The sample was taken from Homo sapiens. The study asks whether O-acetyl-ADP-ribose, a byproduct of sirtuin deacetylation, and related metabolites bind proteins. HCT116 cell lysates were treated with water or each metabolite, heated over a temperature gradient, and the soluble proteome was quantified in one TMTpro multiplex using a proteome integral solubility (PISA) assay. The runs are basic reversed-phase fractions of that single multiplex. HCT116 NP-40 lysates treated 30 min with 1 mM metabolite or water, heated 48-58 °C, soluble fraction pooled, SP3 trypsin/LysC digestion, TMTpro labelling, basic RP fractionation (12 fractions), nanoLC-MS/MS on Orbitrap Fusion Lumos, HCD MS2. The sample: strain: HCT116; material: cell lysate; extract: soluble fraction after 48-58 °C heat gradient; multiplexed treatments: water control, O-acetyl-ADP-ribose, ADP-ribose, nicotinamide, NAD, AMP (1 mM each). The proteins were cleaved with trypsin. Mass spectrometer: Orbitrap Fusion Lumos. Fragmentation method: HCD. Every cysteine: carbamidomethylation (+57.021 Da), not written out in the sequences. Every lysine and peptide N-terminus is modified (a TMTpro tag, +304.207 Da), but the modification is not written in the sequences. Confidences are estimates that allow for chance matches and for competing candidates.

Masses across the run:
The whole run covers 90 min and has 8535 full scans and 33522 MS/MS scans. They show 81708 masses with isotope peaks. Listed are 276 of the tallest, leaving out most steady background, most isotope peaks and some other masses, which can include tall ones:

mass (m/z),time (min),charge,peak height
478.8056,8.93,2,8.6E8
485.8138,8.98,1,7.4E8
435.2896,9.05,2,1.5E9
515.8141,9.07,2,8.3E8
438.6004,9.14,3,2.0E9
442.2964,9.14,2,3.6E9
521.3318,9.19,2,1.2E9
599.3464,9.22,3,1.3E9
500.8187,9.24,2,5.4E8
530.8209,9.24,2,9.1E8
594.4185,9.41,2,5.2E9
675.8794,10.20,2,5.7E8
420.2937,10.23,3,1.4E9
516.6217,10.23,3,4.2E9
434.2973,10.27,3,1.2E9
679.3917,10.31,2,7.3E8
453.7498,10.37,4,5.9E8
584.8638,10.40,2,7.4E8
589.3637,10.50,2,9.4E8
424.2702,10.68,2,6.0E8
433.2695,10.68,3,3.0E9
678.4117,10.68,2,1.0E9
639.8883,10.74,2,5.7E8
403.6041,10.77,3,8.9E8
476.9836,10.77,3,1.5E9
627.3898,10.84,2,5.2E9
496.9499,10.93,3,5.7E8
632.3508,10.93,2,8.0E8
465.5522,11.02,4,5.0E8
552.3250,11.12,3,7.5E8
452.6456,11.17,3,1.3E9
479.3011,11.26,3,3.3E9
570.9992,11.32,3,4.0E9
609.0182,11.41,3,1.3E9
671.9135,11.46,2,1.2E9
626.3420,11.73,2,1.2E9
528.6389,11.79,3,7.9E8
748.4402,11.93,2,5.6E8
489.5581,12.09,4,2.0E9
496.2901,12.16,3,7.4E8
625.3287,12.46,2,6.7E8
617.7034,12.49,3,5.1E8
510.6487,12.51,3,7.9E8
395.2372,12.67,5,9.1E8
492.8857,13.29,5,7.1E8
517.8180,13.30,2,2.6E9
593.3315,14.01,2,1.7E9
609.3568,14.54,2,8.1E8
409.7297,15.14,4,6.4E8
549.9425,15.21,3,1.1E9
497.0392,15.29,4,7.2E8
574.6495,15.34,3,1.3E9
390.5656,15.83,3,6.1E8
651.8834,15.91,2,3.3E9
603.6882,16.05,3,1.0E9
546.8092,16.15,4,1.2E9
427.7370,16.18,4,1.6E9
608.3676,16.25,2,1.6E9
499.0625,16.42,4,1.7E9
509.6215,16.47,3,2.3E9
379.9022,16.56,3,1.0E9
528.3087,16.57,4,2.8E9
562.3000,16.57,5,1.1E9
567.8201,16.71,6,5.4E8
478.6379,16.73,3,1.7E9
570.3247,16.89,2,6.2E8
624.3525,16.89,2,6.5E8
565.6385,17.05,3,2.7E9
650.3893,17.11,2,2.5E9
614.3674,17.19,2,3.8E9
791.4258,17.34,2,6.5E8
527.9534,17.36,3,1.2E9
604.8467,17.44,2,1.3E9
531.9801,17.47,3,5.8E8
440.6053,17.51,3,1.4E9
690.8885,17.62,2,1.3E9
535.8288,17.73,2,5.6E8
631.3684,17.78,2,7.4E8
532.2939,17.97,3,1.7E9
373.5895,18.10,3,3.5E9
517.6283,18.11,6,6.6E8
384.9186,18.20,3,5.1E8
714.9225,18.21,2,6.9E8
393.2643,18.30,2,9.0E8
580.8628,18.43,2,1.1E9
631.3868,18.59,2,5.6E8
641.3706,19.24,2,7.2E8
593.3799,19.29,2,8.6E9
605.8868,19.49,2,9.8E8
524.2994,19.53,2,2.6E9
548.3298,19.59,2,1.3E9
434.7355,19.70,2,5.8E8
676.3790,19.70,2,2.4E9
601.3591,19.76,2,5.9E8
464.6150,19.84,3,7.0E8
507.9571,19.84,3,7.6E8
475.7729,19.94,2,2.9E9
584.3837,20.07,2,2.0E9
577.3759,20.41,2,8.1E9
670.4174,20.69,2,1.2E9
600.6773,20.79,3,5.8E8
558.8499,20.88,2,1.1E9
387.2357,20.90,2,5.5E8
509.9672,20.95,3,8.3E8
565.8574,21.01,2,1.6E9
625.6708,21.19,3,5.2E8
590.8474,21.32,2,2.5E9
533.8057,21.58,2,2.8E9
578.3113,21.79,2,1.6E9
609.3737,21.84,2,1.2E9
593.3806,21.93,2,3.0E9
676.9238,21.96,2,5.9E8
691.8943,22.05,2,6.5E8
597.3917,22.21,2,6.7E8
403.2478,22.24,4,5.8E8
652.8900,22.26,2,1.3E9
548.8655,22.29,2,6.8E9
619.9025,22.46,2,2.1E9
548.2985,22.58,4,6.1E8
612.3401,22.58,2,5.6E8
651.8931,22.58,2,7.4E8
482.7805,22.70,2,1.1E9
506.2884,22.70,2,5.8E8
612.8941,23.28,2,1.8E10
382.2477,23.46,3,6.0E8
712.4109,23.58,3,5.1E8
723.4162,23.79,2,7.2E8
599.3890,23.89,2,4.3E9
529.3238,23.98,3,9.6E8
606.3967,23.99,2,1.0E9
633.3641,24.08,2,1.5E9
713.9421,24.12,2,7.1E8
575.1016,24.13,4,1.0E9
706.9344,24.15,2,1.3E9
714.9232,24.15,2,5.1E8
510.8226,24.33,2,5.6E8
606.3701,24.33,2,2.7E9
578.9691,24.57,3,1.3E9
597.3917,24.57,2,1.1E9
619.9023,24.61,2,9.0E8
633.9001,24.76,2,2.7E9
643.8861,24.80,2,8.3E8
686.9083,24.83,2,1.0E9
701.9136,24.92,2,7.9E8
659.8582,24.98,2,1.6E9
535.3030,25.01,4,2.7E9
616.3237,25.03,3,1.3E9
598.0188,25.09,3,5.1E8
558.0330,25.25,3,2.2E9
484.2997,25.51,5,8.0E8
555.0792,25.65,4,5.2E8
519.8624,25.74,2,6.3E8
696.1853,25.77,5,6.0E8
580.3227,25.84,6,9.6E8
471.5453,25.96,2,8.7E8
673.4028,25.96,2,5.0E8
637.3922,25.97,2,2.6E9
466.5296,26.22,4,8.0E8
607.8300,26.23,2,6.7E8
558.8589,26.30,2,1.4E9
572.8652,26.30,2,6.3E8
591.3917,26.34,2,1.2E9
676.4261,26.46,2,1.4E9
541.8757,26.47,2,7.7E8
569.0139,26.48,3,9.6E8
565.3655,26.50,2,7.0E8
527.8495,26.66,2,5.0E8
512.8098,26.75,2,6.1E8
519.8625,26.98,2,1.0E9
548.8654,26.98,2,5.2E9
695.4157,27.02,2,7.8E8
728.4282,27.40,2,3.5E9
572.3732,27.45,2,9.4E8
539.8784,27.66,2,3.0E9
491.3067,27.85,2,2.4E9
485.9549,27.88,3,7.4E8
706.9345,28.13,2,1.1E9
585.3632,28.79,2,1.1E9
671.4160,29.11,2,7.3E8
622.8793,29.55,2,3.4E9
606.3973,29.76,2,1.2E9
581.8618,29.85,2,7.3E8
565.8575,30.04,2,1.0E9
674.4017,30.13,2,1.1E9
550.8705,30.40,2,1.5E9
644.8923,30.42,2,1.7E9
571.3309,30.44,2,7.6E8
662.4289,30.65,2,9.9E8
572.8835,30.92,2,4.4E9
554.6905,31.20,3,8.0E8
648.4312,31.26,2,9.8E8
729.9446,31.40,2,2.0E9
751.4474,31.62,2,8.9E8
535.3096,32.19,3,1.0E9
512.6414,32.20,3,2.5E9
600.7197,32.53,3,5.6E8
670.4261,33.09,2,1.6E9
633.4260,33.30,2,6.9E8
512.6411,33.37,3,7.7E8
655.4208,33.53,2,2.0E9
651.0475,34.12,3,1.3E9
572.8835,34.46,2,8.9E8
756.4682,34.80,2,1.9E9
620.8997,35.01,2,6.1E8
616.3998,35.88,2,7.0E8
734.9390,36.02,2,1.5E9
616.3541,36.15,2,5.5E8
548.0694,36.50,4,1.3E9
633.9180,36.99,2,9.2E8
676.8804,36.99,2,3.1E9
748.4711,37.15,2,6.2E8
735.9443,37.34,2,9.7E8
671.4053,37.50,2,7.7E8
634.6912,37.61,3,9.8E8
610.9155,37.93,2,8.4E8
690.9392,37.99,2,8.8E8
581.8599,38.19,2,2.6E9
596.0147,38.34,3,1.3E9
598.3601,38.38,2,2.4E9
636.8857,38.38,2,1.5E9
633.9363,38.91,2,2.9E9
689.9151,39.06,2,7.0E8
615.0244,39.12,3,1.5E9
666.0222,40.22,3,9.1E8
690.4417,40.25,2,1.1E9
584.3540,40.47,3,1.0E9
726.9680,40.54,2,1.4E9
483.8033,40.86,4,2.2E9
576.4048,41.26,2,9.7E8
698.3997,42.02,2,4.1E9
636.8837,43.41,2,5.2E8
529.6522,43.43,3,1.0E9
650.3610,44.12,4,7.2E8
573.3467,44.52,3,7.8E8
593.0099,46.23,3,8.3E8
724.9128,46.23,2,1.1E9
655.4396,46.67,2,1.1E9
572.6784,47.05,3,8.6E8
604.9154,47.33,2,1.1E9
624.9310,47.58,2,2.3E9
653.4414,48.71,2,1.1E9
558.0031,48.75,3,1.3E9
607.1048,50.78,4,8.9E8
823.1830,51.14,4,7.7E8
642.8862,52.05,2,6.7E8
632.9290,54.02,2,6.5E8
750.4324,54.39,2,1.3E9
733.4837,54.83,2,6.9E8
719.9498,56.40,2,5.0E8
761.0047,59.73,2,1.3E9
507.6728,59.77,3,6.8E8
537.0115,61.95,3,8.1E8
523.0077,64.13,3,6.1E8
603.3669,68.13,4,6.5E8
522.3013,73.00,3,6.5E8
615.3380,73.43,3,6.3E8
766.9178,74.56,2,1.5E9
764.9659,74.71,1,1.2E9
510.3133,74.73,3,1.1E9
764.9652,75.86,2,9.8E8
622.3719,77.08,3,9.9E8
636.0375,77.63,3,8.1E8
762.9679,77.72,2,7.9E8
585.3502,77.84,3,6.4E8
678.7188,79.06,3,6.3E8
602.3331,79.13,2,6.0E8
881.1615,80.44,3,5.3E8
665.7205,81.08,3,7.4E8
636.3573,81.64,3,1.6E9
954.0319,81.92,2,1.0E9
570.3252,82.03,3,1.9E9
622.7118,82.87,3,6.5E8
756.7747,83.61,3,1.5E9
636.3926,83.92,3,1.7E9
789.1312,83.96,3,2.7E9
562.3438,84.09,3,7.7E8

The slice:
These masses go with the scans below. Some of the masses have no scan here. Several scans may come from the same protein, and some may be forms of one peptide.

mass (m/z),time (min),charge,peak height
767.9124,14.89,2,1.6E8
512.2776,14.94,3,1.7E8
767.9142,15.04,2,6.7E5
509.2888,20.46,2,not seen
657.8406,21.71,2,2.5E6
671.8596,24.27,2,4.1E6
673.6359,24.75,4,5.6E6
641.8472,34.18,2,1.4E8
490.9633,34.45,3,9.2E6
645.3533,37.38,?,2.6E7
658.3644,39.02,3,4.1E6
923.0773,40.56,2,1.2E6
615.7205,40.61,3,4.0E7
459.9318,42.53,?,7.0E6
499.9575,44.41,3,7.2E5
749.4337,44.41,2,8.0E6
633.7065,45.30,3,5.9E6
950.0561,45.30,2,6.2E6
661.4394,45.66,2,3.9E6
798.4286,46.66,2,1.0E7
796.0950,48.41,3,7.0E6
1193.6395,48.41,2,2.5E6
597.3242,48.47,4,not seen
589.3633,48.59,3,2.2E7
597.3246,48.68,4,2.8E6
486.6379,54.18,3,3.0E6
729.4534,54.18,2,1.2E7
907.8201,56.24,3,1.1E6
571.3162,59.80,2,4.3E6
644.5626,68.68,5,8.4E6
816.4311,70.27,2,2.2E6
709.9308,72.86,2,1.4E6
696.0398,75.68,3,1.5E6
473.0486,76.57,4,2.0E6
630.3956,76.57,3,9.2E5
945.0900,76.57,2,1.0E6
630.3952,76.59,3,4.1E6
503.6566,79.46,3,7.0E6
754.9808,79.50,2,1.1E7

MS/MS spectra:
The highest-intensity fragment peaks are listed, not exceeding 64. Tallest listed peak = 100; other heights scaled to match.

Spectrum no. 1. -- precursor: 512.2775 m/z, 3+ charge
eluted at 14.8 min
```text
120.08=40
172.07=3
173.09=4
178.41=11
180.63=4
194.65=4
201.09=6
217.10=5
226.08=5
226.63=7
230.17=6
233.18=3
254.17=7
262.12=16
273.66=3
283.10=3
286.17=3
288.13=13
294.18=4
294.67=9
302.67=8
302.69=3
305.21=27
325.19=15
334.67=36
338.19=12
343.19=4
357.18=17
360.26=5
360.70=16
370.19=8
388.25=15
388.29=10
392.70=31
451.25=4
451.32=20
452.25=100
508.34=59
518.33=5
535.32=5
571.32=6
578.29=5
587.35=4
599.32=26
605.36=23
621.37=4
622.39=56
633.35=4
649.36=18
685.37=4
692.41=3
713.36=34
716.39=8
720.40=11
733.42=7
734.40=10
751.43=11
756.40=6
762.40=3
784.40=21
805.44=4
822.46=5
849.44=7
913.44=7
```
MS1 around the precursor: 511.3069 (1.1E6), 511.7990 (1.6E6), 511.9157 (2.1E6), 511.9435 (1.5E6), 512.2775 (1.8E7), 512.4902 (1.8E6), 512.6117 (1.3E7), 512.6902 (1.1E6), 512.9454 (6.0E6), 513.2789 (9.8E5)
Ions assigned: 451.32 y1 +K, 508.34 y2 +G, 622.39 y3 +N, 751.43 y4 +E, 822.46 y5 +A, 452.25 b1 +M[+15.9949], 599.32 b2 +F, 713.36 b3 +N, 784.40 b4 +A, 913.44 b5 +E, 605.36 y3-NH3, 733.42 y4-H2O, 734.40 y4-NH3, 805.44 y5-NH3, 535.32 b2-CH4SO, 649.36 b3-CH4SO, 720.40 b4-CH4SO, 849.44 b5-CH4SO, 571.32 a2, 685.37 a3, 756.40 a4, 172.07 NG internal, 173.09 AE-CO internal, 201.09 AE internal, 262.12 FN internal, 120.08 imm F, 305.21 whole tag
Proposed sequence: M[+15.9949]FNAENGK, 99%

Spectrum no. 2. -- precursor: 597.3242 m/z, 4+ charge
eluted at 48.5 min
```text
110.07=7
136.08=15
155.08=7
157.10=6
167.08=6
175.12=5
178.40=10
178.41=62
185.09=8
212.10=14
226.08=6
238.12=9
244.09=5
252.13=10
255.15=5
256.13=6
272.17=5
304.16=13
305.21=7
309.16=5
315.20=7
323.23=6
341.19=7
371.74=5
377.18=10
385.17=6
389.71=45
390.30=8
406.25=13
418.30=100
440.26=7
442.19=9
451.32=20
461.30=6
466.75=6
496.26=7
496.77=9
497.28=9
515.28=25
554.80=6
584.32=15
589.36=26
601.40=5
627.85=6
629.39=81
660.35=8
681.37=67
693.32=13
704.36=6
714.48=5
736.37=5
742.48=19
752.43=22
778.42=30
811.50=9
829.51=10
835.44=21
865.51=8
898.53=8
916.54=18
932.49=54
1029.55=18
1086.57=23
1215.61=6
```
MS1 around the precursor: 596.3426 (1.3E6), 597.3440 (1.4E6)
Ions assigned: 175.12 y1 +R, 272.17 y2 +P, 440.26 y4 +PA, 497.28 y5 +G, 584.32 y6 +S, 681.37 y7 +P, 341.19 y7 2+, 778.42 y8 +P, 389.71 y8 2+, 835.44 y9 +G, 932.49 y10 +P, 466.75 y10 2+, 1029.55 y11 +P, 515.28 y11 2+, 1086.57 y12 +G, 1215.61 y13 +E, 418.30 b1 +L, 629.39 b3 +PN, 742.48 b4 +L, 829.51 b5 +S, 916.54 b6 +S, 255.15 y2-NH3, 811.50 b5-H2O, 898.53 b6-H2O, 390.30 a1, 601.40 a3, 714.48 a4, 155.08 GP internal, 157.10 SP-CO internal, 167.08 SP-H2O internal, 185.09 SP internal, 212.10 PN internal, 238.12 PSA-H2O internal, 252.13 GPP internal, 256.13 PSA internal, 309.16 GPPG internal, 385.17 PSAE internal, 442.19 PSAEG internal, 305.21 whole tag
Proposed sequence: LPNLSSPSAEGPPGPPSGPAPR, 99%

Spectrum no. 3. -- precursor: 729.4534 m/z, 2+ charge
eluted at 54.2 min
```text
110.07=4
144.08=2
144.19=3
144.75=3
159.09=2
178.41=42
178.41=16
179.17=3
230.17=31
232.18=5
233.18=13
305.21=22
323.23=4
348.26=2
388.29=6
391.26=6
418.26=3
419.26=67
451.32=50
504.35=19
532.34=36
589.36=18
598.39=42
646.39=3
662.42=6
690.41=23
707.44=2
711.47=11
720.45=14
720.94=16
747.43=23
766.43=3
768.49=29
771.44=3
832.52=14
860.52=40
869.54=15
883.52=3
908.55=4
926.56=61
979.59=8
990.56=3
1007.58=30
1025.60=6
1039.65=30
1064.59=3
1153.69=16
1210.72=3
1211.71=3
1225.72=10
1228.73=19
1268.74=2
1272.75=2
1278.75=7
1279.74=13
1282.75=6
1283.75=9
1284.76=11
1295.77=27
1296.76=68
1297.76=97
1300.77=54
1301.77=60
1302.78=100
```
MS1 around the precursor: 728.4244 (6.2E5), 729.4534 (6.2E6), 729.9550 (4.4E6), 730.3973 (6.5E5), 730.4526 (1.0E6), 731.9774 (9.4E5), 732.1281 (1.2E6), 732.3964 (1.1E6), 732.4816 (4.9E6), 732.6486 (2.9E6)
Ions assigned: 451.32 y1 +K, 598.39 y2 +F, 711.47 y3 +L, 768.49 y4 +G, 869.54 y5 +T, 926.56 y6 +G, 1039.65 y7 +I, 419.26 b1 +N, 532.34 b2 +I, 589.36 b3 +G, 690.41 b4 +T, 747.43 b5 +G, 860.52 b6 +L, 1007.58 b7 +F, 908.55 y6-H2O, 990.56 b7-NH3, 391.26 a1, 504.35 a2, 662.42 a4, 832.52 a6, 979.59 a7, 720.45 precursor-H2O 2+, 720.94 precursor-NH3 2+, 305.21 whole tag
Proposed sequence: NIGTGLFK, 99%

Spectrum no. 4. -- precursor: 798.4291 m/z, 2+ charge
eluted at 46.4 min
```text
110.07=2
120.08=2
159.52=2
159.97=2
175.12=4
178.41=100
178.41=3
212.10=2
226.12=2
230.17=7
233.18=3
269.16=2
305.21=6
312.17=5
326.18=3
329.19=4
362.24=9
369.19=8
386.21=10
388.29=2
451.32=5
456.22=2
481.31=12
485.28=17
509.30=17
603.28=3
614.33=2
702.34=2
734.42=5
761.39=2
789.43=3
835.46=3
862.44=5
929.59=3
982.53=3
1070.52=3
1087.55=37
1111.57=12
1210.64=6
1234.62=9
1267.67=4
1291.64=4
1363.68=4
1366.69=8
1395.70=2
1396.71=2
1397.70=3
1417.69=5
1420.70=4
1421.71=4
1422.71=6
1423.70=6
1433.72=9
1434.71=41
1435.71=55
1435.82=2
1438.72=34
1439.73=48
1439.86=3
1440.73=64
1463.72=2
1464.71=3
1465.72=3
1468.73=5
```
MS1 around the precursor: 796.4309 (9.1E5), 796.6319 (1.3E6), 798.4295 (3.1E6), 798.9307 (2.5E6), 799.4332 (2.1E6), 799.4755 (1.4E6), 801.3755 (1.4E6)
Ions assigned: 175.12 y1 +R, 329.19 y3 +PG, 386.21 y4 +G, 485.28 y5 +V, 614.33 y6 +E, 761.39 y7 +F, 862.44 y8 +T, 1087.55 y10 +PQ, 1234.62 y11 +F, 362.24 b1 +G, 509.30 b2 +F, 734.42 b4 +PQ, 835.46 b5 +T, 982.53 b6 +F, 1111.57 b7 +E, 1210.64 b8 +V, 1267.67 b9 +G, 312.17 y3-NH3, 369.19 y4-NH3, 1070.52 y10-NH3, 481.31 a2, 789.43 precursor-H2O 2+, 212.10 GPG internal, 603.28 PQTFE internal, 702.34 PQTFEV internal, 120.08 imm F, 305.21 whole tag
Proposed sequence: GFPQTFEVGPGR, 99%

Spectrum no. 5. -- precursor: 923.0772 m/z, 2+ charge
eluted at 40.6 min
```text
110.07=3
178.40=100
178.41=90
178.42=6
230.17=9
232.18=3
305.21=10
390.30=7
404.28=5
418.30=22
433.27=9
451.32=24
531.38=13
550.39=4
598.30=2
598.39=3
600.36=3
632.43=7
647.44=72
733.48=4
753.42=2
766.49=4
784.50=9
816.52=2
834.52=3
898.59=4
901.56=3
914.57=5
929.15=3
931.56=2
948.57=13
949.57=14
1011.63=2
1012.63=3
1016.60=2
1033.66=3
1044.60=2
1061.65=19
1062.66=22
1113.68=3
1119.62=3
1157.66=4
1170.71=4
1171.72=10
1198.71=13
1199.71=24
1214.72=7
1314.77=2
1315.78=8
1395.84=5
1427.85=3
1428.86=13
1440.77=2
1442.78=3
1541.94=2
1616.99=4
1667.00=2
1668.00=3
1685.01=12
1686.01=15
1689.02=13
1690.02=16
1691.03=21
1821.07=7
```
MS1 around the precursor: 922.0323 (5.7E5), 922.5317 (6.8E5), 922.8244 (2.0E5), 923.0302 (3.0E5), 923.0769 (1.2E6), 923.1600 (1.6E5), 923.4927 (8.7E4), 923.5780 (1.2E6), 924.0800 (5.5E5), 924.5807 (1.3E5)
Ions assigned: 451.32 y1 +K, 550.39 y2 +V, 647.44 y3 +P, 784.50 y4 +H, 1011.63 y6 +NL, 1314.77 y9 +TTT, 1427.85 y10 +I, 418.30 b1 +I, 531.38 b2 +I, 632.43 b3 +T, 733.48 b4 +T, 834.52 b5 +T, 948.57 b6 +N, 1061.65 b7 +L, 1198.71 b8 +H, 766.49 y4-H2O, 816.52 b5-H2O, 390.30 a1, 1033.66 a7, 1170.71 a8, 110.07 imm H, 305.21 whole tag, 949.57 b6 13C, 1012.63 y6 13C, 1062.66 b7 13C
Proposed sequence: IITTTNLHPVK, 99%

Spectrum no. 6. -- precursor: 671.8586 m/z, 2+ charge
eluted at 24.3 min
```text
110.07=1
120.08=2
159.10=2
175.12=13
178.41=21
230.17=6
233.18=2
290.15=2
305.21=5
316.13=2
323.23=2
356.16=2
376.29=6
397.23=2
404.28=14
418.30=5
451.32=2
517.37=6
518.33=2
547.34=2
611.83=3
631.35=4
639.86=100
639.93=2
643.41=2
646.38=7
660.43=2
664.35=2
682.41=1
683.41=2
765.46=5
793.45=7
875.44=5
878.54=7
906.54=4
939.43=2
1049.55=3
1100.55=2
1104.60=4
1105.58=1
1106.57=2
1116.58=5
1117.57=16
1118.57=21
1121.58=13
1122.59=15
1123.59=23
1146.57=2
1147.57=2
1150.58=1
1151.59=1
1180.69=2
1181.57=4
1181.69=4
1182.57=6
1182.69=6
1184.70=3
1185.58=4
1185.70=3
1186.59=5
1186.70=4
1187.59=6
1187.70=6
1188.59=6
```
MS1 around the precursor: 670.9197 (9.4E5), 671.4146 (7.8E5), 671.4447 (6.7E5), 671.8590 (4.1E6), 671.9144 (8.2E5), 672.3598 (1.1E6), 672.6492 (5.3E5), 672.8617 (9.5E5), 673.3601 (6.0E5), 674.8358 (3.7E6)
Ions assigned: 175.12 y1 +R, 290.15 y2 +D, 939.43 y7, 404.28 b1 +V, 518.33 b2 +N, 646.38 b3 +Q, 793.45 b4 +F, 906.54 b5 +I, 875.44 y7-CH4SO, 1104.60 b7-CH4SO, 1150.58 b7-H2O, 376.29 a1, 765.46 a4, 878.54 a5, 639.86 precursor-CH4SO 2+, 120.08 imm F, 305.21 whole tag, 1151.59 b7-H2O 13C
Proposed sequence: VNQFIM[+15.9949]DR, 90%

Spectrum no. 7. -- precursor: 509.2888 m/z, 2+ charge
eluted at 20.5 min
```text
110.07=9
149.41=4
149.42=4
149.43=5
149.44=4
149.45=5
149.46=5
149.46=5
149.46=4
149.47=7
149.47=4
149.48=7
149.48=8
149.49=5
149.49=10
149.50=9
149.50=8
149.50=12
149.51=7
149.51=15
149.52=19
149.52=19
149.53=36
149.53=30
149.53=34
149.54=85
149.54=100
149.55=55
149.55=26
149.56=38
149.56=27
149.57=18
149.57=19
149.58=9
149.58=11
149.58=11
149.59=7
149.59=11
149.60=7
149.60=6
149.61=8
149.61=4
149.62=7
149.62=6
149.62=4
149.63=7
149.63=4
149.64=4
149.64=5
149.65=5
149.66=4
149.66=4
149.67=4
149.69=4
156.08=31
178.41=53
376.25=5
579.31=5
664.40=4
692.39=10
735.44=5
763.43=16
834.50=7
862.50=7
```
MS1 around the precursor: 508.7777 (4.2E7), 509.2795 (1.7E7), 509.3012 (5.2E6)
Ions assigned: nothing assigned
Proposed sequence: no reliable match

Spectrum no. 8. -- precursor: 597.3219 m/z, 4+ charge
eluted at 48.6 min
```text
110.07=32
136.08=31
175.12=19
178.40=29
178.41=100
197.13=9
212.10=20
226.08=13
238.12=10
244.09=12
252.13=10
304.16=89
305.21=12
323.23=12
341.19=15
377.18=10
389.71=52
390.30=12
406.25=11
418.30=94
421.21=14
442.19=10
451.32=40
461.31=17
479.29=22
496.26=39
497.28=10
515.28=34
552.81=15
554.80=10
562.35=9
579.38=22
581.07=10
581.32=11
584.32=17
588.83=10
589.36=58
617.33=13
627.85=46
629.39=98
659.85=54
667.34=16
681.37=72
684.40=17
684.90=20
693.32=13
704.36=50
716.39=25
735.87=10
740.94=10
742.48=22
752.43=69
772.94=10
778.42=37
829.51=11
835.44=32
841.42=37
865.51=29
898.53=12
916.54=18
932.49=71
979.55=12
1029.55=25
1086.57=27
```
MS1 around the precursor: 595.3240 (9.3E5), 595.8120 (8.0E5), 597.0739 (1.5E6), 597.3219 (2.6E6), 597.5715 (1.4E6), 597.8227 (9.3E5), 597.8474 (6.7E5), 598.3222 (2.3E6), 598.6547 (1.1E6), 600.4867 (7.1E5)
The same precursor as scan 2 and at about the same time. Recurring here: that scan's y7 2+, y8, y8 2+, y9, y10, y11, y11 2+ and y12.
Ions assigned: 175.12 y1 +R, 497.28 y5, 584.32 y6 +S, 681.37 y7 +P, 341.19 y7 2+, 778.42 y8 +P, 389.71 y8 2+, 835.44 y9 +G, 932.49 y10 +P, 1029.55 y11 +P, 515.28 y11 2+, 1086.57 y12 +G, 735.87 y16 2+, 418.30 b1 +L, 629.39 b3 +PN, 742.48 b4 +L, 829.51 b5 +S, 916.54 b6 +S, 898.53 b6-H2O, 390.30 a1, 252.13 GPP internal, 442.19 PSAEG internal, 305.21 whole tag
Proposed sequence: LPNLSSPSAEGPPGPPSGPAPR, 99%

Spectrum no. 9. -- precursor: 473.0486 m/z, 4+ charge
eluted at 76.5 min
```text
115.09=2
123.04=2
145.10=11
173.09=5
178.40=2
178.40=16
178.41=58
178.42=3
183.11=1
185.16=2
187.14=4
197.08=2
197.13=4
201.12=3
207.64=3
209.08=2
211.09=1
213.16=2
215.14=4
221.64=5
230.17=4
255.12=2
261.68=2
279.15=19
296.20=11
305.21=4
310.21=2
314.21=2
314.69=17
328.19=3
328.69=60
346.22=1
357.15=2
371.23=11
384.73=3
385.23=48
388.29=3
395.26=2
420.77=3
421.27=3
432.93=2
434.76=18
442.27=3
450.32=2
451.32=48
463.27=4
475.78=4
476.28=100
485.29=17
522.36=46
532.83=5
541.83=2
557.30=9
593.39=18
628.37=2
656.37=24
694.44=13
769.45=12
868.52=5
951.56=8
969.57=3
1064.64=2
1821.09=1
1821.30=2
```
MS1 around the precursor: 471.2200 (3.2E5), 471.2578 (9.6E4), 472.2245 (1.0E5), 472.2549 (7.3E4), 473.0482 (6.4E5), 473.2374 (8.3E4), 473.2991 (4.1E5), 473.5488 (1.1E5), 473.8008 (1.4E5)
Ions assigned: 451.32 y1 +K, 522.36 y2 +A, 261.68 y2 2+, 593.39 y3 +A, 694.44 y4 +T, 442.27 b1 +H, 221.64 b1 2+, 557.30 b2 +D, 279.15 b2 2+, 656.37 b3 +V, 328.69 b3 2+, 769.45 b4 +I, 385.23 b4 2+, 868.52 b5 +V, 434.76 b5 2+, 969.57 b6 +T, 485.29 b6 2+, 541.83 b7 2+ +I, 395.26 y5-H2O 2+, 951.56 b6-H2O, 476.28 b6-H2O 2+, 1064.64 b7-H2O, 532.83 b7-H2O 2+, 628.37 a3, 145.10 TA-CO internal, 173.09 TA internal, 183.11 VT-H2O internal, 185.16 VI-CO internal, 187.14 TI-CO internal, 197.13 TI-H2O internal, 201.12 VT internal, 213.16 VI internal, 215.14 TI internal, 296.20 IVT-H2O internal, 314.21 IVT internal, 328.19 DVI internal, 305.21 whole tag
Proposed sequence: HDVIVTIITAAK, 99%

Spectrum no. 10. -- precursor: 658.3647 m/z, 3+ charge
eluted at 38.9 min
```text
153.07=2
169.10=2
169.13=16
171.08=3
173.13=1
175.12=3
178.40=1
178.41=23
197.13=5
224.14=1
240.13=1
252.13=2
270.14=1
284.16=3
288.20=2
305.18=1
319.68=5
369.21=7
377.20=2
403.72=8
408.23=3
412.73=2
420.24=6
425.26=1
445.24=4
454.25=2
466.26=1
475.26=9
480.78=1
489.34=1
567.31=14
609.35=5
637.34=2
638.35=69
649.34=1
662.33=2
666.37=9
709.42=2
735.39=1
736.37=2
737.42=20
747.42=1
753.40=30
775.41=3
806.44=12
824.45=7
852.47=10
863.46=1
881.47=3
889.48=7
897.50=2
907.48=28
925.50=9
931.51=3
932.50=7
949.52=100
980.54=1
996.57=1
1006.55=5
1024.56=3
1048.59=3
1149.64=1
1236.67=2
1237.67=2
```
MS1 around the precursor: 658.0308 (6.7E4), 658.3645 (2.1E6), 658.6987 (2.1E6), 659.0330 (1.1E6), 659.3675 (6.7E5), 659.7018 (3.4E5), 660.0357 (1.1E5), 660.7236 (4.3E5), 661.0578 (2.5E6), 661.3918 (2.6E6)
Ions assigned: 175.12 y1 +R, 288.20 y2 +L, 425.26 y3 +H, 609.35 y5 +PS, 305.18 y5 2+, 666.37 y6 +G, 753.40 y7 +S, 377.20 y7 2+, 852.47 y8 +V, 949.52 y9 +P, 475.26 y9 2+, 1048.59 y10 +V, 1149.64 y11 +T, 1236.67 y12 +S, 420.24 b1 +D, 567.31 b2 +F, 638.35 b3 +A, 737.42 b4 +V, 824.45 b5 +S, 925.50 b6 +T, 1024.56 b7 +V, 408.23 y3-NH3, 649.34 y6-NH3, 735.39 y7-H2O, 736.37 y7-NH3, 931.51 y9-H2O, 932.50 y9-NH3, 466.26 y9-H2O 2+, 806.44 b5-H2O, 907.48 b6-H2O, 1006.55 b7-H2O, 709.42 a4, 897.50 a6, 996.57 a7, 169.13 VP-CO internal, 197.13 VP internal, 284.16 PVS internal, 1237.67 y12 13C
Proposed sequence: DFAVSTVPVSGPSHLR, 99%

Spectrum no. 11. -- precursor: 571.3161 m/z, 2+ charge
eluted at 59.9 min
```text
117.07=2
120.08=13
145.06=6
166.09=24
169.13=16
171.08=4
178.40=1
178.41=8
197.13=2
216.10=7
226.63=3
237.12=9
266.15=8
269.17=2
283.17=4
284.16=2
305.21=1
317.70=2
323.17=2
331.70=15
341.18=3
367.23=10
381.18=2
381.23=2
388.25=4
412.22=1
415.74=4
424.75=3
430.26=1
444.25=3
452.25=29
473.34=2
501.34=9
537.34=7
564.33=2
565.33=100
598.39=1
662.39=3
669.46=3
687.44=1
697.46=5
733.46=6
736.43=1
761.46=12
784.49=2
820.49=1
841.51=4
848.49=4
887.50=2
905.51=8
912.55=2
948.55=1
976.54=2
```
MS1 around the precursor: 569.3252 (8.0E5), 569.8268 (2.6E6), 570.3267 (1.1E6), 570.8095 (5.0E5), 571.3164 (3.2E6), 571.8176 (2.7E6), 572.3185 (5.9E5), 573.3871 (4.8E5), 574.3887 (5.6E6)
Ions assigned: 166.09 y1 +F, 237.12 y2 +A, 381.18 y4 +SG, 452.25 b1 +M[+15.9949], 565.33 b2 +L, 662.39 b3 +P, 761.46 b4 +V, 848.49 b5 +S, 905.51 b6 +G, 976.54 b7 +A, 501.34 b2-CH4SO, 598.39 b3-CH4SO, 697.46 b4-CH4SO, 784.49 b5-CH4SO, 841.51 b6-CH4SO, 887.50 b6-H2O, 912.55 b7-CH4SO, 537.34 a2, 733.46 a4, 820.49 a5, 948.55 a7, 117.07 SG-CO internal, 145.06 SG internal, 169.13 PV-CO internal, 197.13 PV internal, 216.10 SGA internal, 266.15 PVS-H2O internal, 284.16 PVS internal, 341.18 PVSG internal, 412.22 PVSGA internal, 120.08 imm F, 305.21 whole tag
Proposed sequence: M[+15.9949]LPVSGAF, 99%

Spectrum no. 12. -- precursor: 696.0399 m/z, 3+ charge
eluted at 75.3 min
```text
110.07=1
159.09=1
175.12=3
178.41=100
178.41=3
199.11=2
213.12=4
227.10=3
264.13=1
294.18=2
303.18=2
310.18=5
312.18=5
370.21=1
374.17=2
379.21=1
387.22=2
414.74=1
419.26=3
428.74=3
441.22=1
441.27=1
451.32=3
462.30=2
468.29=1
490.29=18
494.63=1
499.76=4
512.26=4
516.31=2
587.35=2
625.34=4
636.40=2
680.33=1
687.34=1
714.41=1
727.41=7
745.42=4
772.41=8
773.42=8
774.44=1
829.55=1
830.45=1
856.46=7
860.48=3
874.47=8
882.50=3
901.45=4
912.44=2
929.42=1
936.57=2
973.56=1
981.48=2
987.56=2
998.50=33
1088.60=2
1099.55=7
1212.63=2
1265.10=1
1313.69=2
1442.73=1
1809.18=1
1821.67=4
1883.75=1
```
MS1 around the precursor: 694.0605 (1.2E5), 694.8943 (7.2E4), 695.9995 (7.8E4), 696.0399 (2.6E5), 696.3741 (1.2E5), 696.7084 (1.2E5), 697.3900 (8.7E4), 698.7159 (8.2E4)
Ions assigned: 175.12 y1 +R, 312.18 y2 +H, 441.22 y3 +E, 512.26 y4 +A, 625.34 y5 +L, 772.41 y6 +F, 901.45 y7 +E, 998.50 y8 +P, 499.76 y8 2+, 1099.55 y9 +T, 1212.63 y10 +L, 1313.69 y11 +T, 419.26 b1 +N, 490.29 b2 +A, 587.35 b3 +P, 773.42 b4 +W, 874.47 b5 +T, 987.56 b6 +L, 1088.60 b7 +T, 981.48 y8-NH3, 856.46 b5-H2O, 462.30 a2, 199.11 TP internal, 227.10 PE internal, 374.17 PEF internal, 687.34 PEFLAE internal, 110.07 imm H, 159.09 imm W
Proposed sequence: NAPWTLTPEFLAEHR, 99%

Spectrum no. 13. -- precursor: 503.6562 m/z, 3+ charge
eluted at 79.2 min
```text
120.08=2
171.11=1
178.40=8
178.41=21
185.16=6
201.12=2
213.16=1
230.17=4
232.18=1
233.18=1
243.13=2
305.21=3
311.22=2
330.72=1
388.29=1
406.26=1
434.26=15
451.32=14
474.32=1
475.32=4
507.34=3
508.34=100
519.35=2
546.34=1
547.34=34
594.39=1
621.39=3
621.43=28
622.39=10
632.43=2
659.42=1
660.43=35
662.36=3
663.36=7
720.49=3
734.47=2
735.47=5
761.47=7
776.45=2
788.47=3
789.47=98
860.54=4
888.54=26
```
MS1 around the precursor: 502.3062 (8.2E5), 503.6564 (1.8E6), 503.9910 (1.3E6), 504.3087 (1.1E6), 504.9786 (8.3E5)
Ions assigned: 451.32 y1 +K, 508.34 y2 +G, 621.43 y3 +I, 311.22 y3 2+, 720.49 y4 +V, 434.26 b1 +E, 547.34 b2 +L, 660.43 b3 +L, 789.47 b4 +E, 888.54 b5 +V, 406.26 a1, 519.35 a2, 632.43 a3, 761.47 a4, 860.54 a5, 171.11 IG internal, 185.16 VI-CO internal, 213.16 VI internal, 243.13 LE internal, 305.21 whole tag
Proposed sequence: ELLEVIGK, 99%

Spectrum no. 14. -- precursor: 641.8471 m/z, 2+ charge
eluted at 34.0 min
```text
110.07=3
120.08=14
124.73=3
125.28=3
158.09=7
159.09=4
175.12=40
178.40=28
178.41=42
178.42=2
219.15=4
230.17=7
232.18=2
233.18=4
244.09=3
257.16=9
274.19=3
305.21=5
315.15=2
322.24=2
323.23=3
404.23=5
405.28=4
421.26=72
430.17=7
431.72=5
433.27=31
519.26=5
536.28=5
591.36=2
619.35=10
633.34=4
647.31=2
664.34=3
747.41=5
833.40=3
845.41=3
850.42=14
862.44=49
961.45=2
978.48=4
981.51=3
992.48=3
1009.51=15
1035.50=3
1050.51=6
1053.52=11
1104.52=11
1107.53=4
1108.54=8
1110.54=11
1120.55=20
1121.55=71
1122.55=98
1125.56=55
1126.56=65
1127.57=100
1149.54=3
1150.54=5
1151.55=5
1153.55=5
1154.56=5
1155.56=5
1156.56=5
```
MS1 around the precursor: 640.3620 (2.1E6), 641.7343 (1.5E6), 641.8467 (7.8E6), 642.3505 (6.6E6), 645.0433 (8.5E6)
Ions assigned: 175.12 y1 +R, 274.19 y2 +V, 421.26 y3 +F, 536.28 y4 +D, 664.34 y5 +Q, 850.42 y6 +W, 433.27 b1 +Q, 619.35 b2 +W, 747.41 b3 +Q, 862.44 b4 +D, 1009.51 b5 +F, 158.09 y1-NH3, 257.16 y2-NH3, 404.23 y3-NH3, 519.26 y4-NH3, 647.31 y5-NH3, 833.40 y6-NH3, 845.41 b4-NH3, 992.48 b5-NH3, 405.28 a1, 591.36 a2, 981.51 a5, 633.34 precursor-NH3 2+, 430.17 WQD internal, 120.08 imm F, 159.09 imm W, 305.21 whole tag
Proposed sequence: QWQDFVR, 99%

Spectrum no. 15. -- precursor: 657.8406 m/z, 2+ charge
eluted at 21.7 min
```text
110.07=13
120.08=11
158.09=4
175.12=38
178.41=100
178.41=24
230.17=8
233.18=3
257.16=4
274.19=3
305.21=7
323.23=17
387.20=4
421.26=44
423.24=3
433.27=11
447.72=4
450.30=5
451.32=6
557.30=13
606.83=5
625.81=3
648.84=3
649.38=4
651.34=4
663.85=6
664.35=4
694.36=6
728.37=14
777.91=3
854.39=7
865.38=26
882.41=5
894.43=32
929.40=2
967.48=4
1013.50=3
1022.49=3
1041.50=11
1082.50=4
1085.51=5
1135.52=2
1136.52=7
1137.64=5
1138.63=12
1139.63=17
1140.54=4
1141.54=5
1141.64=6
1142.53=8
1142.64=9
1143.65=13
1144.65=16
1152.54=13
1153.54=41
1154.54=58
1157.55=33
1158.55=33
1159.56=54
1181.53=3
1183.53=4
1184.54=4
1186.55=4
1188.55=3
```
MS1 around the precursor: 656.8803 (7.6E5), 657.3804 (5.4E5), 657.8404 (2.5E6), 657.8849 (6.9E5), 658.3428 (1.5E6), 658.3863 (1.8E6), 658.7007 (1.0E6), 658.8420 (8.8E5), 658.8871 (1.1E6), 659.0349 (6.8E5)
Compared with scan 14, this peptide measures about 31.99 Da heavier. Recurring here: scan 14's b1, y1, y2, y3 and y5. Shifted by that mass: that scan's b2 to 651.34, b4 to 894.43, b5 to 1041.50, y6 to 882.41.
Ions assigned: 175.12 y1 +R, 274.19 y2 +V, 421.26 y3 +F, 664.35 y5 +QD, 882.41 y6 +W[+31.9898], 433.27 b1 +Q, 651.34 b2 +W[+31.9898], 894.43 b4 +QD, 1041.50 b5 +F, 158.09 y1-NH3, 257.16 y2-NH3, 865.38 y6-NH3, 1013.50 a5, 648.84 precursor-H2O 2+, 120.08 imm F, 305.21 whole tag
Proposed sequence: QW[+31.9898]QDFVR, 90%

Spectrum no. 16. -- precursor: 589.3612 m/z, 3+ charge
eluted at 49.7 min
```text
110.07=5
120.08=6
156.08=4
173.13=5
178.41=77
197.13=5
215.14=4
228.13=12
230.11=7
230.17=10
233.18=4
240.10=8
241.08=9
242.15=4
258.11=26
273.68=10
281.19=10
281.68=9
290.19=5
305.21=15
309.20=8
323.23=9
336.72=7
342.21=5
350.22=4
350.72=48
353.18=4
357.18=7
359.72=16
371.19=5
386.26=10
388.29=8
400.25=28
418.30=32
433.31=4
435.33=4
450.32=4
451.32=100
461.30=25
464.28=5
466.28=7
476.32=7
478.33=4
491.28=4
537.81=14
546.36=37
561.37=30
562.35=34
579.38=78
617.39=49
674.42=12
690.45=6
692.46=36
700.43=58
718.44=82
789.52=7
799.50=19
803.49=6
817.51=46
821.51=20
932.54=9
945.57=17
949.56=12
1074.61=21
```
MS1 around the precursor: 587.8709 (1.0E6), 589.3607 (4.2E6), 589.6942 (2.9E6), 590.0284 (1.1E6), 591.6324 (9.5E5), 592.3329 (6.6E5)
Ions assigned: 451.32 y1 +K, 579.38 y2 +Q, 290.19 y2 2+, 692.46 y3 +L, 821.51 y4 +E, 949.56 y5 +Q, 418.30 b1 +L, 546.36 b2 +Q, 617.39 b3 +A, 718.44 b4 +T, 817.51 b5 +V, 945.57 b6 +Q, 1074.61 b7 +E, 433.31 y1-H2O, 561.37 y2-H2O, 562.35 y2-NH3, 281.68 y2-NH3 2+, 803.49 y4-H2O, 932.54 y5-NH3, 466.28 y5-H2O 2+, 700.43 b4-H2O, 799.50 b5-H2O, 690.45 a4, 789.52 a5, 228.13 VQ internal, 230.11 QE-CO internal, 240.10 QE-H2O internal, 242.15 LQ internal, 258.11 QE internal, 353.18 QEL-H2O internal, 357.18 VQE internal, 371.19 QEL internal, 305.21 whole tag
Proposed sequence: LQATVQELQK, 99%

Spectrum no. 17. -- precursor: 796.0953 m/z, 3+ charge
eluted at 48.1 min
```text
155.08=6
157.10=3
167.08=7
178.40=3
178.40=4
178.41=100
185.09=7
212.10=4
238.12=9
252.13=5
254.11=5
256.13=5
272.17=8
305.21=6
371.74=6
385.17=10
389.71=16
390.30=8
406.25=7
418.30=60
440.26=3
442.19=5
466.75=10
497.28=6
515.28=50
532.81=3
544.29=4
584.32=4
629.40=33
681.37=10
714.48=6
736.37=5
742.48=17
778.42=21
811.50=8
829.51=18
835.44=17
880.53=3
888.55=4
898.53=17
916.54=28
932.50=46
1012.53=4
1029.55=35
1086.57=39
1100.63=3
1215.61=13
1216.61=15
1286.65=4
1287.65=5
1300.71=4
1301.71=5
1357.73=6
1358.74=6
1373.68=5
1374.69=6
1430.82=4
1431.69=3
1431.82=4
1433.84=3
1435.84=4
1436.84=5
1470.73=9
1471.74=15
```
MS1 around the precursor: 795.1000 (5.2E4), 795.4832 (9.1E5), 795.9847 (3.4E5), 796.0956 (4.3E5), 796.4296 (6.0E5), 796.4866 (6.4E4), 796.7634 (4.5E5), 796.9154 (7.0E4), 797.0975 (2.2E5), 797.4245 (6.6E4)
The same neutral mass as scan 2, at another charge and at about the same time. Shared peaks include that scan's y8 2+, y9, y10, y10 2+, y11, y11 2+, y12 and y13.
Ions assigned: 272.17 y2 +PR, 440.26 y4 +PA, 497.28 y5 +G, 584.32 y6 +S, 681.37 y7 +P, 778.42 y8 +P, 389.71 y8 2+, 835.44 y9 +G, 932.50 y10 +P, 466.75 y10 2+, 1029.55 y11 +P, 515.28 y11 2+, 1086.57 y12 +G, 1215.61 y13 +E, 1286.65 y14 +A, 1373.68 y15 +S, 1470.73 y16 +P, 418.30 b1 +L, 629.40 b3 +PN, 742.48 b4 +L, 829.51 b5 +S, 916.54 b6 +S, 1100.63 b8 +PS, 1300.71 b10 +AE, 1357.73 b11 +G, 1012.53 y11-NH3, 811.50 b5-H2O, 898.53 b6-H2O, 390.30 a1, 714.48 a4, 888.55 a6, 155.08 GP internal, 157.10 SP-CO internal, 167.08 SP-H2O internal, 185.09 SP internal, 212.10 PN internal, 238.12 PSA-H2O internal, 252.13 GPP internal, 256.13 PSA internal, 385.17 PSAE internal, 442.19 PSAEG internal, 305.21 whole tag, 1216.61 y13 13C, 1287.65 y14 13C, 1301.71 b10 13C, 1358.74 b11 13C, 1374.69 y15 13C, 1471.74 y16 13C
Proposed sequence: LPNLSSPSAEGPPGPPSGPAPR, 99%

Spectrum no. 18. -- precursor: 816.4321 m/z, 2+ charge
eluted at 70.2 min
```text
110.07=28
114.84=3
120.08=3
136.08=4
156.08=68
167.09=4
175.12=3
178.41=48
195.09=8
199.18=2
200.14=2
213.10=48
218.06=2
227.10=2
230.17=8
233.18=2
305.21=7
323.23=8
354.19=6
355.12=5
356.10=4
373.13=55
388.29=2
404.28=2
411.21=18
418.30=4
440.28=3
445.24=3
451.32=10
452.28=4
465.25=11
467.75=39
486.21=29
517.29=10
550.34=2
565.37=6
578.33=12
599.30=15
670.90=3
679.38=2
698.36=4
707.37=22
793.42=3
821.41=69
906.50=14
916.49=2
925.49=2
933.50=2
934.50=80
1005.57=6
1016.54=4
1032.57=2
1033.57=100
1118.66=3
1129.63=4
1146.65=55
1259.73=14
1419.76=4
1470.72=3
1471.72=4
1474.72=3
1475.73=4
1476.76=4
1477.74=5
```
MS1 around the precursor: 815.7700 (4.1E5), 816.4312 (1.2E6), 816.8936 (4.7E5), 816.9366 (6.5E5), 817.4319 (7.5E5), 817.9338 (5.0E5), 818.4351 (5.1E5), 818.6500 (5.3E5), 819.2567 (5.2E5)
Ions assigned: 156.08 y1 +H, 213.10 y2 +G, 373.13 y3 +C, 486.21 y4 +I, 599.30 y5 +I, 698.36 y6 +V, 925.49 y8 +NL, 465.25 b1 +C, 578.33 b2 +L, 707.37 b3 +E, 821.41 b4 +N, 934.50 b5 +L, 1033.57 b6 +V, 1146.65 b7 +I, 1259.73 b8 +I, 1419.76 b9 +C, 195.09 y2-H2O, 355.12 y3-H2O, 916.49 b5-H2O, 1016.54 b6-NH3, 1129.63 b7-NH3, 550.34 a2, 679.38 a3, 793.42 a4, 906.50 a5, 1005.57 a6, 1118.66 a7, 218.06 CG internal, 440.28 NLVI internal, 110.07 imm H, 305.21 whole tag
Proposed sequence: CLENLVIICGH, 99%

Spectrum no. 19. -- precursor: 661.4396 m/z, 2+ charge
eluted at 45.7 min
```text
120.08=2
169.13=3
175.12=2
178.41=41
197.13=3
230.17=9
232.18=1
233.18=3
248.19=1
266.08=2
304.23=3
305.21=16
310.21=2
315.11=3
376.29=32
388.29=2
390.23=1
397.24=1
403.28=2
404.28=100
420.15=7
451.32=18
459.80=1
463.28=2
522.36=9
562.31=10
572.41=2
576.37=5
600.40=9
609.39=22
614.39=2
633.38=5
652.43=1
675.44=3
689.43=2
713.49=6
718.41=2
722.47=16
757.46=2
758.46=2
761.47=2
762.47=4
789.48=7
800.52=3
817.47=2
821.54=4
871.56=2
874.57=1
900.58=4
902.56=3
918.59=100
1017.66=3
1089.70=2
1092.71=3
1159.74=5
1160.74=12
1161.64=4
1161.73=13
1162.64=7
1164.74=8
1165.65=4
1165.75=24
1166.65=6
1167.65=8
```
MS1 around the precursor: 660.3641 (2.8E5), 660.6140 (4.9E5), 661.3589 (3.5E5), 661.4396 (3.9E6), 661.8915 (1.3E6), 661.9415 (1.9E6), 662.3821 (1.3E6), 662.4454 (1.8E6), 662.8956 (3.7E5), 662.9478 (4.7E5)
Ions assigned: 451.32 y1 +K, 522.36 y2 +A, 609.39 y3 +S, 722.47 y4 +L, 821.54 y5 +V, 918.59 y6 +P, 459.80 y6 2+, 404.28 b1 +V, 600.40 b3 +PV, 713.49 b4 +L, 800.52 b5 +S, 871.56 b6 +A, 900.58 y6-H2O, 376.29 a1, 572.41 a3, 652.43 precursor-H2O 2+, 169.13 PV-CO internal, 197.13 PV internal, 310.21 PVL internal, 397.24 PVLS internal, 305.21 whole tag
Proposed sequence: VPVLSAK, 99%

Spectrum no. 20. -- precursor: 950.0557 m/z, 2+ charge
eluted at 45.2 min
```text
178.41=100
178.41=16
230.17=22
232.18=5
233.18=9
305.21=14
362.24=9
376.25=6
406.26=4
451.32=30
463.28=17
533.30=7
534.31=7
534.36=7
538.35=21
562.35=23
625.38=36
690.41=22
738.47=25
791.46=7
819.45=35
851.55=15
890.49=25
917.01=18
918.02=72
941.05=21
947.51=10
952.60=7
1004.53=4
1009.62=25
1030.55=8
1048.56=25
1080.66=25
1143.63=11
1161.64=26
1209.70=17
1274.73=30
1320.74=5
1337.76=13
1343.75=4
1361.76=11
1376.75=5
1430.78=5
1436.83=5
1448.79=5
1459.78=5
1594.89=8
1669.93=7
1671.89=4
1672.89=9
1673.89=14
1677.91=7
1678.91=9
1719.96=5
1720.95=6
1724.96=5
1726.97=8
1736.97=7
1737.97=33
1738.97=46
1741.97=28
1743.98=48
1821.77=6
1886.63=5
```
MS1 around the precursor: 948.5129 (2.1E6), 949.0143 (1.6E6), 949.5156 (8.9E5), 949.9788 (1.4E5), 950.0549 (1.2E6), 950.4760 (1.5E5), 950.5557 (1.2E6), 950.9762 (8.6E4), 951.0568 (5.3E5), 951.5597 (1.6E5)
Ions assigned: 451.32 y1 +K, 538.35 y2 +S, 625.38 y3 +S, 738.47 y4 +L, 851.55 y5 +L, 952.60 y6 +T, 1009.62 y7 +G, 1080.66 y8 +A, 1209.70 y9 +E, 1337.76 y10 +Q, 1436.83 y11 +V, 362.24 b1 +G, 463.28 b2 +T, 562.35 b3 +V, 690.41 b4 +Q, 819.45 b5 +E, 890.49 b6 +A, 947.51 b7 +G, 1048.56 b8 +T, 1161.64 b9 +L, 1274.73 b10 +L, 1361.76 b11 +S, 1448.79 b12 +S, 1320.74 y10-NH3, 1030.55 b8-H2O, 1143.63 b9-H2O, 1343.75 b11-H2O, 1430.78 b12-H2O, 534.36 a3, 791.46 a5, 941.05 precursor-H2O 2+, 305.21 whole tag
Proposed sequence: GTVQEAGTLLSSK, 99%

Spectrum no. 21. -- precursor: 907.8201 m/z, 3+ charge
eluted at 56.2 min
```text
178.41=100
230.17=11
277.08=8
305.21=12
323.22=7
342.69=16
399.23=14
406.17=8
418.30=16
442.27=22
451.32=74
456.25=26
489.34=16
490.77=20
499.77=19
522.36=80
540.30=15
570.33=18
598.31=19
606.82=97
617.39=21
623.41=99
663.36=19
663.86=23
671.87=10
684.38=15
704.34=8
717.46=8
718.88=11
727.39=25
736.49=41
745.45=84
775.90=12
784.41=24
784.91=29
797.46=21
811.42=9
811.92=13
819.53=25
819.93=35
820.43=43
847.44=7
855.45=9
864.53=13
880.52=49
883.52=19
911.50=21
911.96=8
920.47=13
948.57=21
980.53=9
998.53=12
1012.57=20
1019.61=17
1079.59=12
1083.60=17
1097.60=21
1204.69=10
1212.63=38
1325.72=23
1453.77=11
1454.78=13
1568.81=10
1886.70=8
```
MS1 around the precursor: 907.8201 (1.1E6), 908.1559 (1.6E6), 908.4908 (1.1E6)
Ions assigned: 451.32 y1 +K, 522.36 y2 +A, 623.41 y3 +T, 736.49 y4 +L, 883.52 y5 +M[+15.9949], 1012.57 y6 +E, 1083.60 y7 +A, 442.27 b1 +H, 570.33 b2 +Q, 684.38 b3 +N, 342.69 b3 2+, 797.46 b4 +L, 399.23 b4 2+, 911.50 b5 +N, 456.25 b5 2+, 998.53 b6 +S, 499.77 b6 2+, 1097.60 b7 +V, 1212.63 b8 +D, 606.82 b8 2+, 1325.72 b9 +L, 663.36 b9 2+, 1453.77 b10 +Q, 727.39 b10 2+, 784.41 b11 2+ +N, 819.93 b12 2+ +A, 855.45 b13 2+ +A, 819.53 y5-CH4SO, 948.57 y6-CH4SO, 1019.61 y7-CH4SO, 1204.69 y9-CH4SO, 980.53 b6-H2O, 490.77 b6-H2O 2+, 1079.59 b7-H2O, 540.30 b7-H2O 2+, 598.31 b8-NH3 2+, 718.88 b10-NH3 2+, 775.90 b11-NH3 2+, 811.42 b12-NH3 2+, 277.08 EM[+15.9949] internal, 305.21 whole tag, 663.86 b9 2+ 13C, 784.91 b11 2+ 13C, 811.92 b12-NH3 2+ 13C, 820.43 b12 2+ 13C, 1454.78 b10 13C
Proposed sequence: HQNLNSVDLQNAAEM[+15.9949]LTAK, 99%

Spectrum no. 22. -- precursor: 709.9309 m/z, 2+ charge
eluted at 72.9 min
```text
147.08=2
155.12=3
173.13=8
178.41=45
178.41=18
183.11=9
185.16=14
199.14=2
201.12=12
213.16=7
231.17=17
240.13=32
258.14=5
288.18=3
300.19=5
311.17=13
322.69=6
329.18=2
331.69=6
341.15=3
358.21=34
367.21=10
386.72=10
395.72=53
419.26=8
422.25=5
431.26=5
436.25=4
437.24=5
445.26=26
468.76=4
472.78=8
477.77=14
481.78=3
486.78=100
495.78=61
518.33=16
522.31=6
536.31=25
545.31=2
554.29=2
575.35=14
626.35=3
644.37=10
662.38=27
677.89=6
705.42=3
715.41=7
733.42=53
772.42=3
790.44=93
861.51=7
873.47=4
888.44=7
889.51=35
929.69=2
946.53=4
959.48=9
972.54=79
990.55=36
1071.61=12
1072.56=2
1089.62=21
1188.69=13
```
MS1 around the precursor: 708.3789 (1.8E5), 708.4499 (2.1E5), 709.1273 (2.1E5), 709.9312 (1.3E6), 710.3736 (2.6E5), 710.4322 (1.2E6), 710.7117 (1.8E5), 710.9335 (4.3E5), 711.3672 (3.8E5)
Ions assigned: 231.17 y2 +IV, 419.26 b1 +N, 518.33 b2 +V, 575.35 b3 +G, 662.38 b4 +S, 733.42 b5 +A, 790.44 b6 +G, 889.51 b7 +V, 990.55 b8 +T, 1089.62 b9 +V, 1188.69 b10 +V, 213.16 y2-H2O, 644.37 b4-H2O, 715.41 b5-H2O, 772.42 b6-H2O, 972.54 b8-H2O, 1071.61 b9-H2O, 705.42 a5, 861.51 a7, 173.13 VT-CO internal, 183.11 VT-H2O internal, 199.14 VV internal, 201.12 VT internal, 240.13 GVT-H2O internal, 258.14 GVT internal, 300.19 VTV internal, 329.18 AGVT internal
Proposed sequence: NVGSAGVTVVIV, 99%

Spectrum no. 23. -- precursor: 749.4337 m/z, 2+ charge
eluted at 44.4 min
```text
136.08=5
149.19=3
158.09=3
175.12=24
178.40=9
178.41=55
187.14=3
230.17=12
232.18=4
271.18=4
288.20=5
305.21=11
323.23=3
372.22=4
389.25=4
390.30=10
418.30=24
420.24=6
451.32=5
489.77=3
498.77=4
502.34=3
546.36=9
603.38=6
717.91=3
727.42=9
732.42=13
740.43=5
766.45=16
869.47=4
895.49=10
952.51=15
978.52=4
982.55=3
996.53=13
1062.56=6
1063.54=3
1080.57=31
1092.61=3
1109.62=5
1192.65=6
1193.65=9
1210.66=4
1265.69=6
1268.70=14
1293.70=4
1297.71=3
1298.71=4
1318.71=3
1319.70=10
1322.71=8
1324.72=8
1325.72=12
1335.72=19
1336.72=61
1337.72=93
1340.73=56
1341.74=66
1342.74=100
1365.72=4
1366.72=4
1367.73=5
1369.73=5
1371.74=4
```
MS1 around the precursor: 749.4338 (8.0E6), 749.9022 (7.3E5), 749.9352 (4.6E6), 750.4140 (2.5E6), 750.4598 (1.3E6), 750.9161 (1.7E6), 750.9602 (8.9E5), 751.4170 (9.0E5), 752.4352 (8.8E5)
Ions assigned: 175.12 y1 +R, 288.20 y2 +L, 389.25 y3 +T, 502.34 y4 +L, 766.45 y6 +YT, 952.51 y8 +GE, 1080.57 y9 +Q, 418.30 b1 +I, 546.36 b2 +Q, 603.38 b3 +G, 732.42 b4 +E, 895.49 b5 +Y, 996.53 b6 +T, 1109.62 b7 +L, 1210.66 b8 +T, 158.09 y1-NH3, 271.18 y2-NH3, 372.22 y3-NH3, 1062.56 y9-H2O, 1063.54 y9-NH3, 978.52 b6-H2O, 1192.65 b8-H2O, 390.30 a1, 740.43 precursor-H2O 2+, 136.08 imm Y, 305.21 whole tag
Proposed sequence: IQGEYTLTLR, 99%

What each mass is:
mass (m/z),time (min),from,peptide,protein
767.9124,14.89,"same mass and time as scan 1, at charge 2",M[+15.9949]FNAENGK,TALDO1
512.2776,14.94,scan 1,M[+15.9949]FNAENGK,TALDO1
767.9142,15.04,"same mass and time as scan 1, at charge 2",M[+15.9949]FNAENGK,TALDO1
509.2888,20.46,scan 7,unknown,-
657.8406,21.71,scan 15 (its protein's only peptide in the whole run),QW[+31.9898]QDFVR,NXN (rests on one peptide)
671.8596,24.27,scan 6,VNQFIM[+15.9949]DR,TNPO2
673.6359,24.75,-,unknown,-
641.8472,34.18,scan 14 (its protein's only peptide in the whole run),QWQDFVR,NXN (rests on one peptide)
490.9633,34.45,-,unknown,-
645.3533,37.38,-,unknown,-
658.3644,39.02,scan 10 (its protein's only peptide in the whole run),DFAVSTVPVSGPSHLR,DDAH2 (rests on one peptide)
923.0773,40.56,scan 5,IITTTNLHPVK,ANKMY2
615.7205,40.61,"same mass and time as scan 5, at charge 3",IITTTNLHPVK,ANKMY2
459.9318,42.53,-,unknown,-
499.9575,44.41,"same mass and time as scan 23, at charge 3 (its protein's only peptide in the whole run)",IQGEYTLTLR,PIK3R2 (rests on one peptide)
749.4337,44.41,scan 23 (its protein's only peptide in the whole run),IQGEYTLTLR,PIK3R2 (rests on one peptide)
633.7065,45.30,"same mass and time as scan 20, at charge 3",GTVQEAGTLLSSK,ANKMY2
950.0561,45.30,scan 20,GTVQEAGTLLSSK,ANKMY2
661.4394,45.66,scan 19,VPVLSAK,TALDO1
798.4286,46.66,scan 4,GFPQTFEVGPGR,MCAT
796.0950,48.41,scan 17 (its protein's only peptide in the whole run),LPNLSSPSAEGPPGPPSGPAPR,TOM1 (rests on one peptide)
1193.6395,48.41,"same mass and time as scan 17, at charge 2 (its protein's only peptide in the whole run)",LPNLSSPSAEGPPGPPSGPAPR,TOM1 (rests on one peptide)
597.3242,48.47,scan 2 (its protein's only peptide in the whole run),LPNLSSPSAEGPPGPPSGPAPR,TOM1 (rests on one peptide)
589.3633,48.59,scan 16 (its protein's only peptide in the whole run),LQATVQELQK,CORO1A (rests on one peptide)
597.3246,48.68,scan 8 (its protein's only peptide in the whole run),LPNLSSPSAEGPPGPPSGPAPR,TOM1 (rests on one peptide)
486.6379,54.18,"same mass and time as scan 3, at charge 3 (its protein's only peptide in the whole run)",NIGTGLFK,POLR3A (rests on one peptide)
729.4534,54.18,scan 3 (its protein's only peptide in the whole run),NIGTGLFK,POLR3A (rests on one peptide)
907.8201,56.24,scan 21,HQNLNSVDLQNAAEM[+15.9949]LTAK,ARHGAP29
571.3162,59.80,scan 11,M[+15.9949]LPVSGAF,MCAT
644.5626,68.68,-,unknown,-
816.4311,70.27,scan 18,CLENLVIICGH,ARHGAP29
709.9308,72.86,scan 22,NVGSAGVTVVIV,PSAT1
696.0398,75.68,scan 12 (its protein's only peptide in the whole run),NAPWTLTPEFLAEHR,PCYT1A (rests on one peptide)
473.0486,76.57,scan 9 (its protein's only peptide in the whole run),HDVIVTIITAAK,PDS5A (rests on one peptide)
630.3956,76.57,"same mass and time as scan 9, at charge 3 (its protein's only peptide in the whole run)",HDVIVTIITAAK,PDS5A (rests on one peptide)
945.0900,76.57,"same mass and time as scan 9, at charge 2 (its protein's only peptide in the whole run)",HDVIVTIITAAK,PDS5A (rests on one peptide)
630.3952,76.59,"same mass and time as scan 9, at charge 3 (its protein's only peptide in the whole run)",HDVIVTIITAAK,PDS5A (rests on one peptide)
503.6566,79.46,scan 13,ELLEVIGK,ANKMY2
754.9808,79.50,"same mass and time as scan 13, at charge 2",ELLEVIGK,ANKMY2

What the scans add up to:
- Scans 1 and 19: 2 peptides of Transaldolase (TALDO1, P37837). These scans cover residues 271-277 and 330-337 of its 337 residues.
- Scans 4 and 11: 2 peptides of Malonyl-CoA-acyl carrier protein transacylase, mitochondrial (MCAT, Q8IVS2). These scans cover residues 262-269 and 341-352 of its 390 residues.
- Scans 5, 13 and 20: 3 peptides of Ankyrin repeat and MYND domain-containing protein 2 (ANKMY2, Q8IV38). These scans cover residues 15-35 and 167-177 of its 441 residues.
- Scans 18 and 21: 2 peptides of Rho GTPase-activating protein 29 (ARHGAP29, Q52LW3). These scans cover residues 93-111 and 649-659 of its 1261 residues.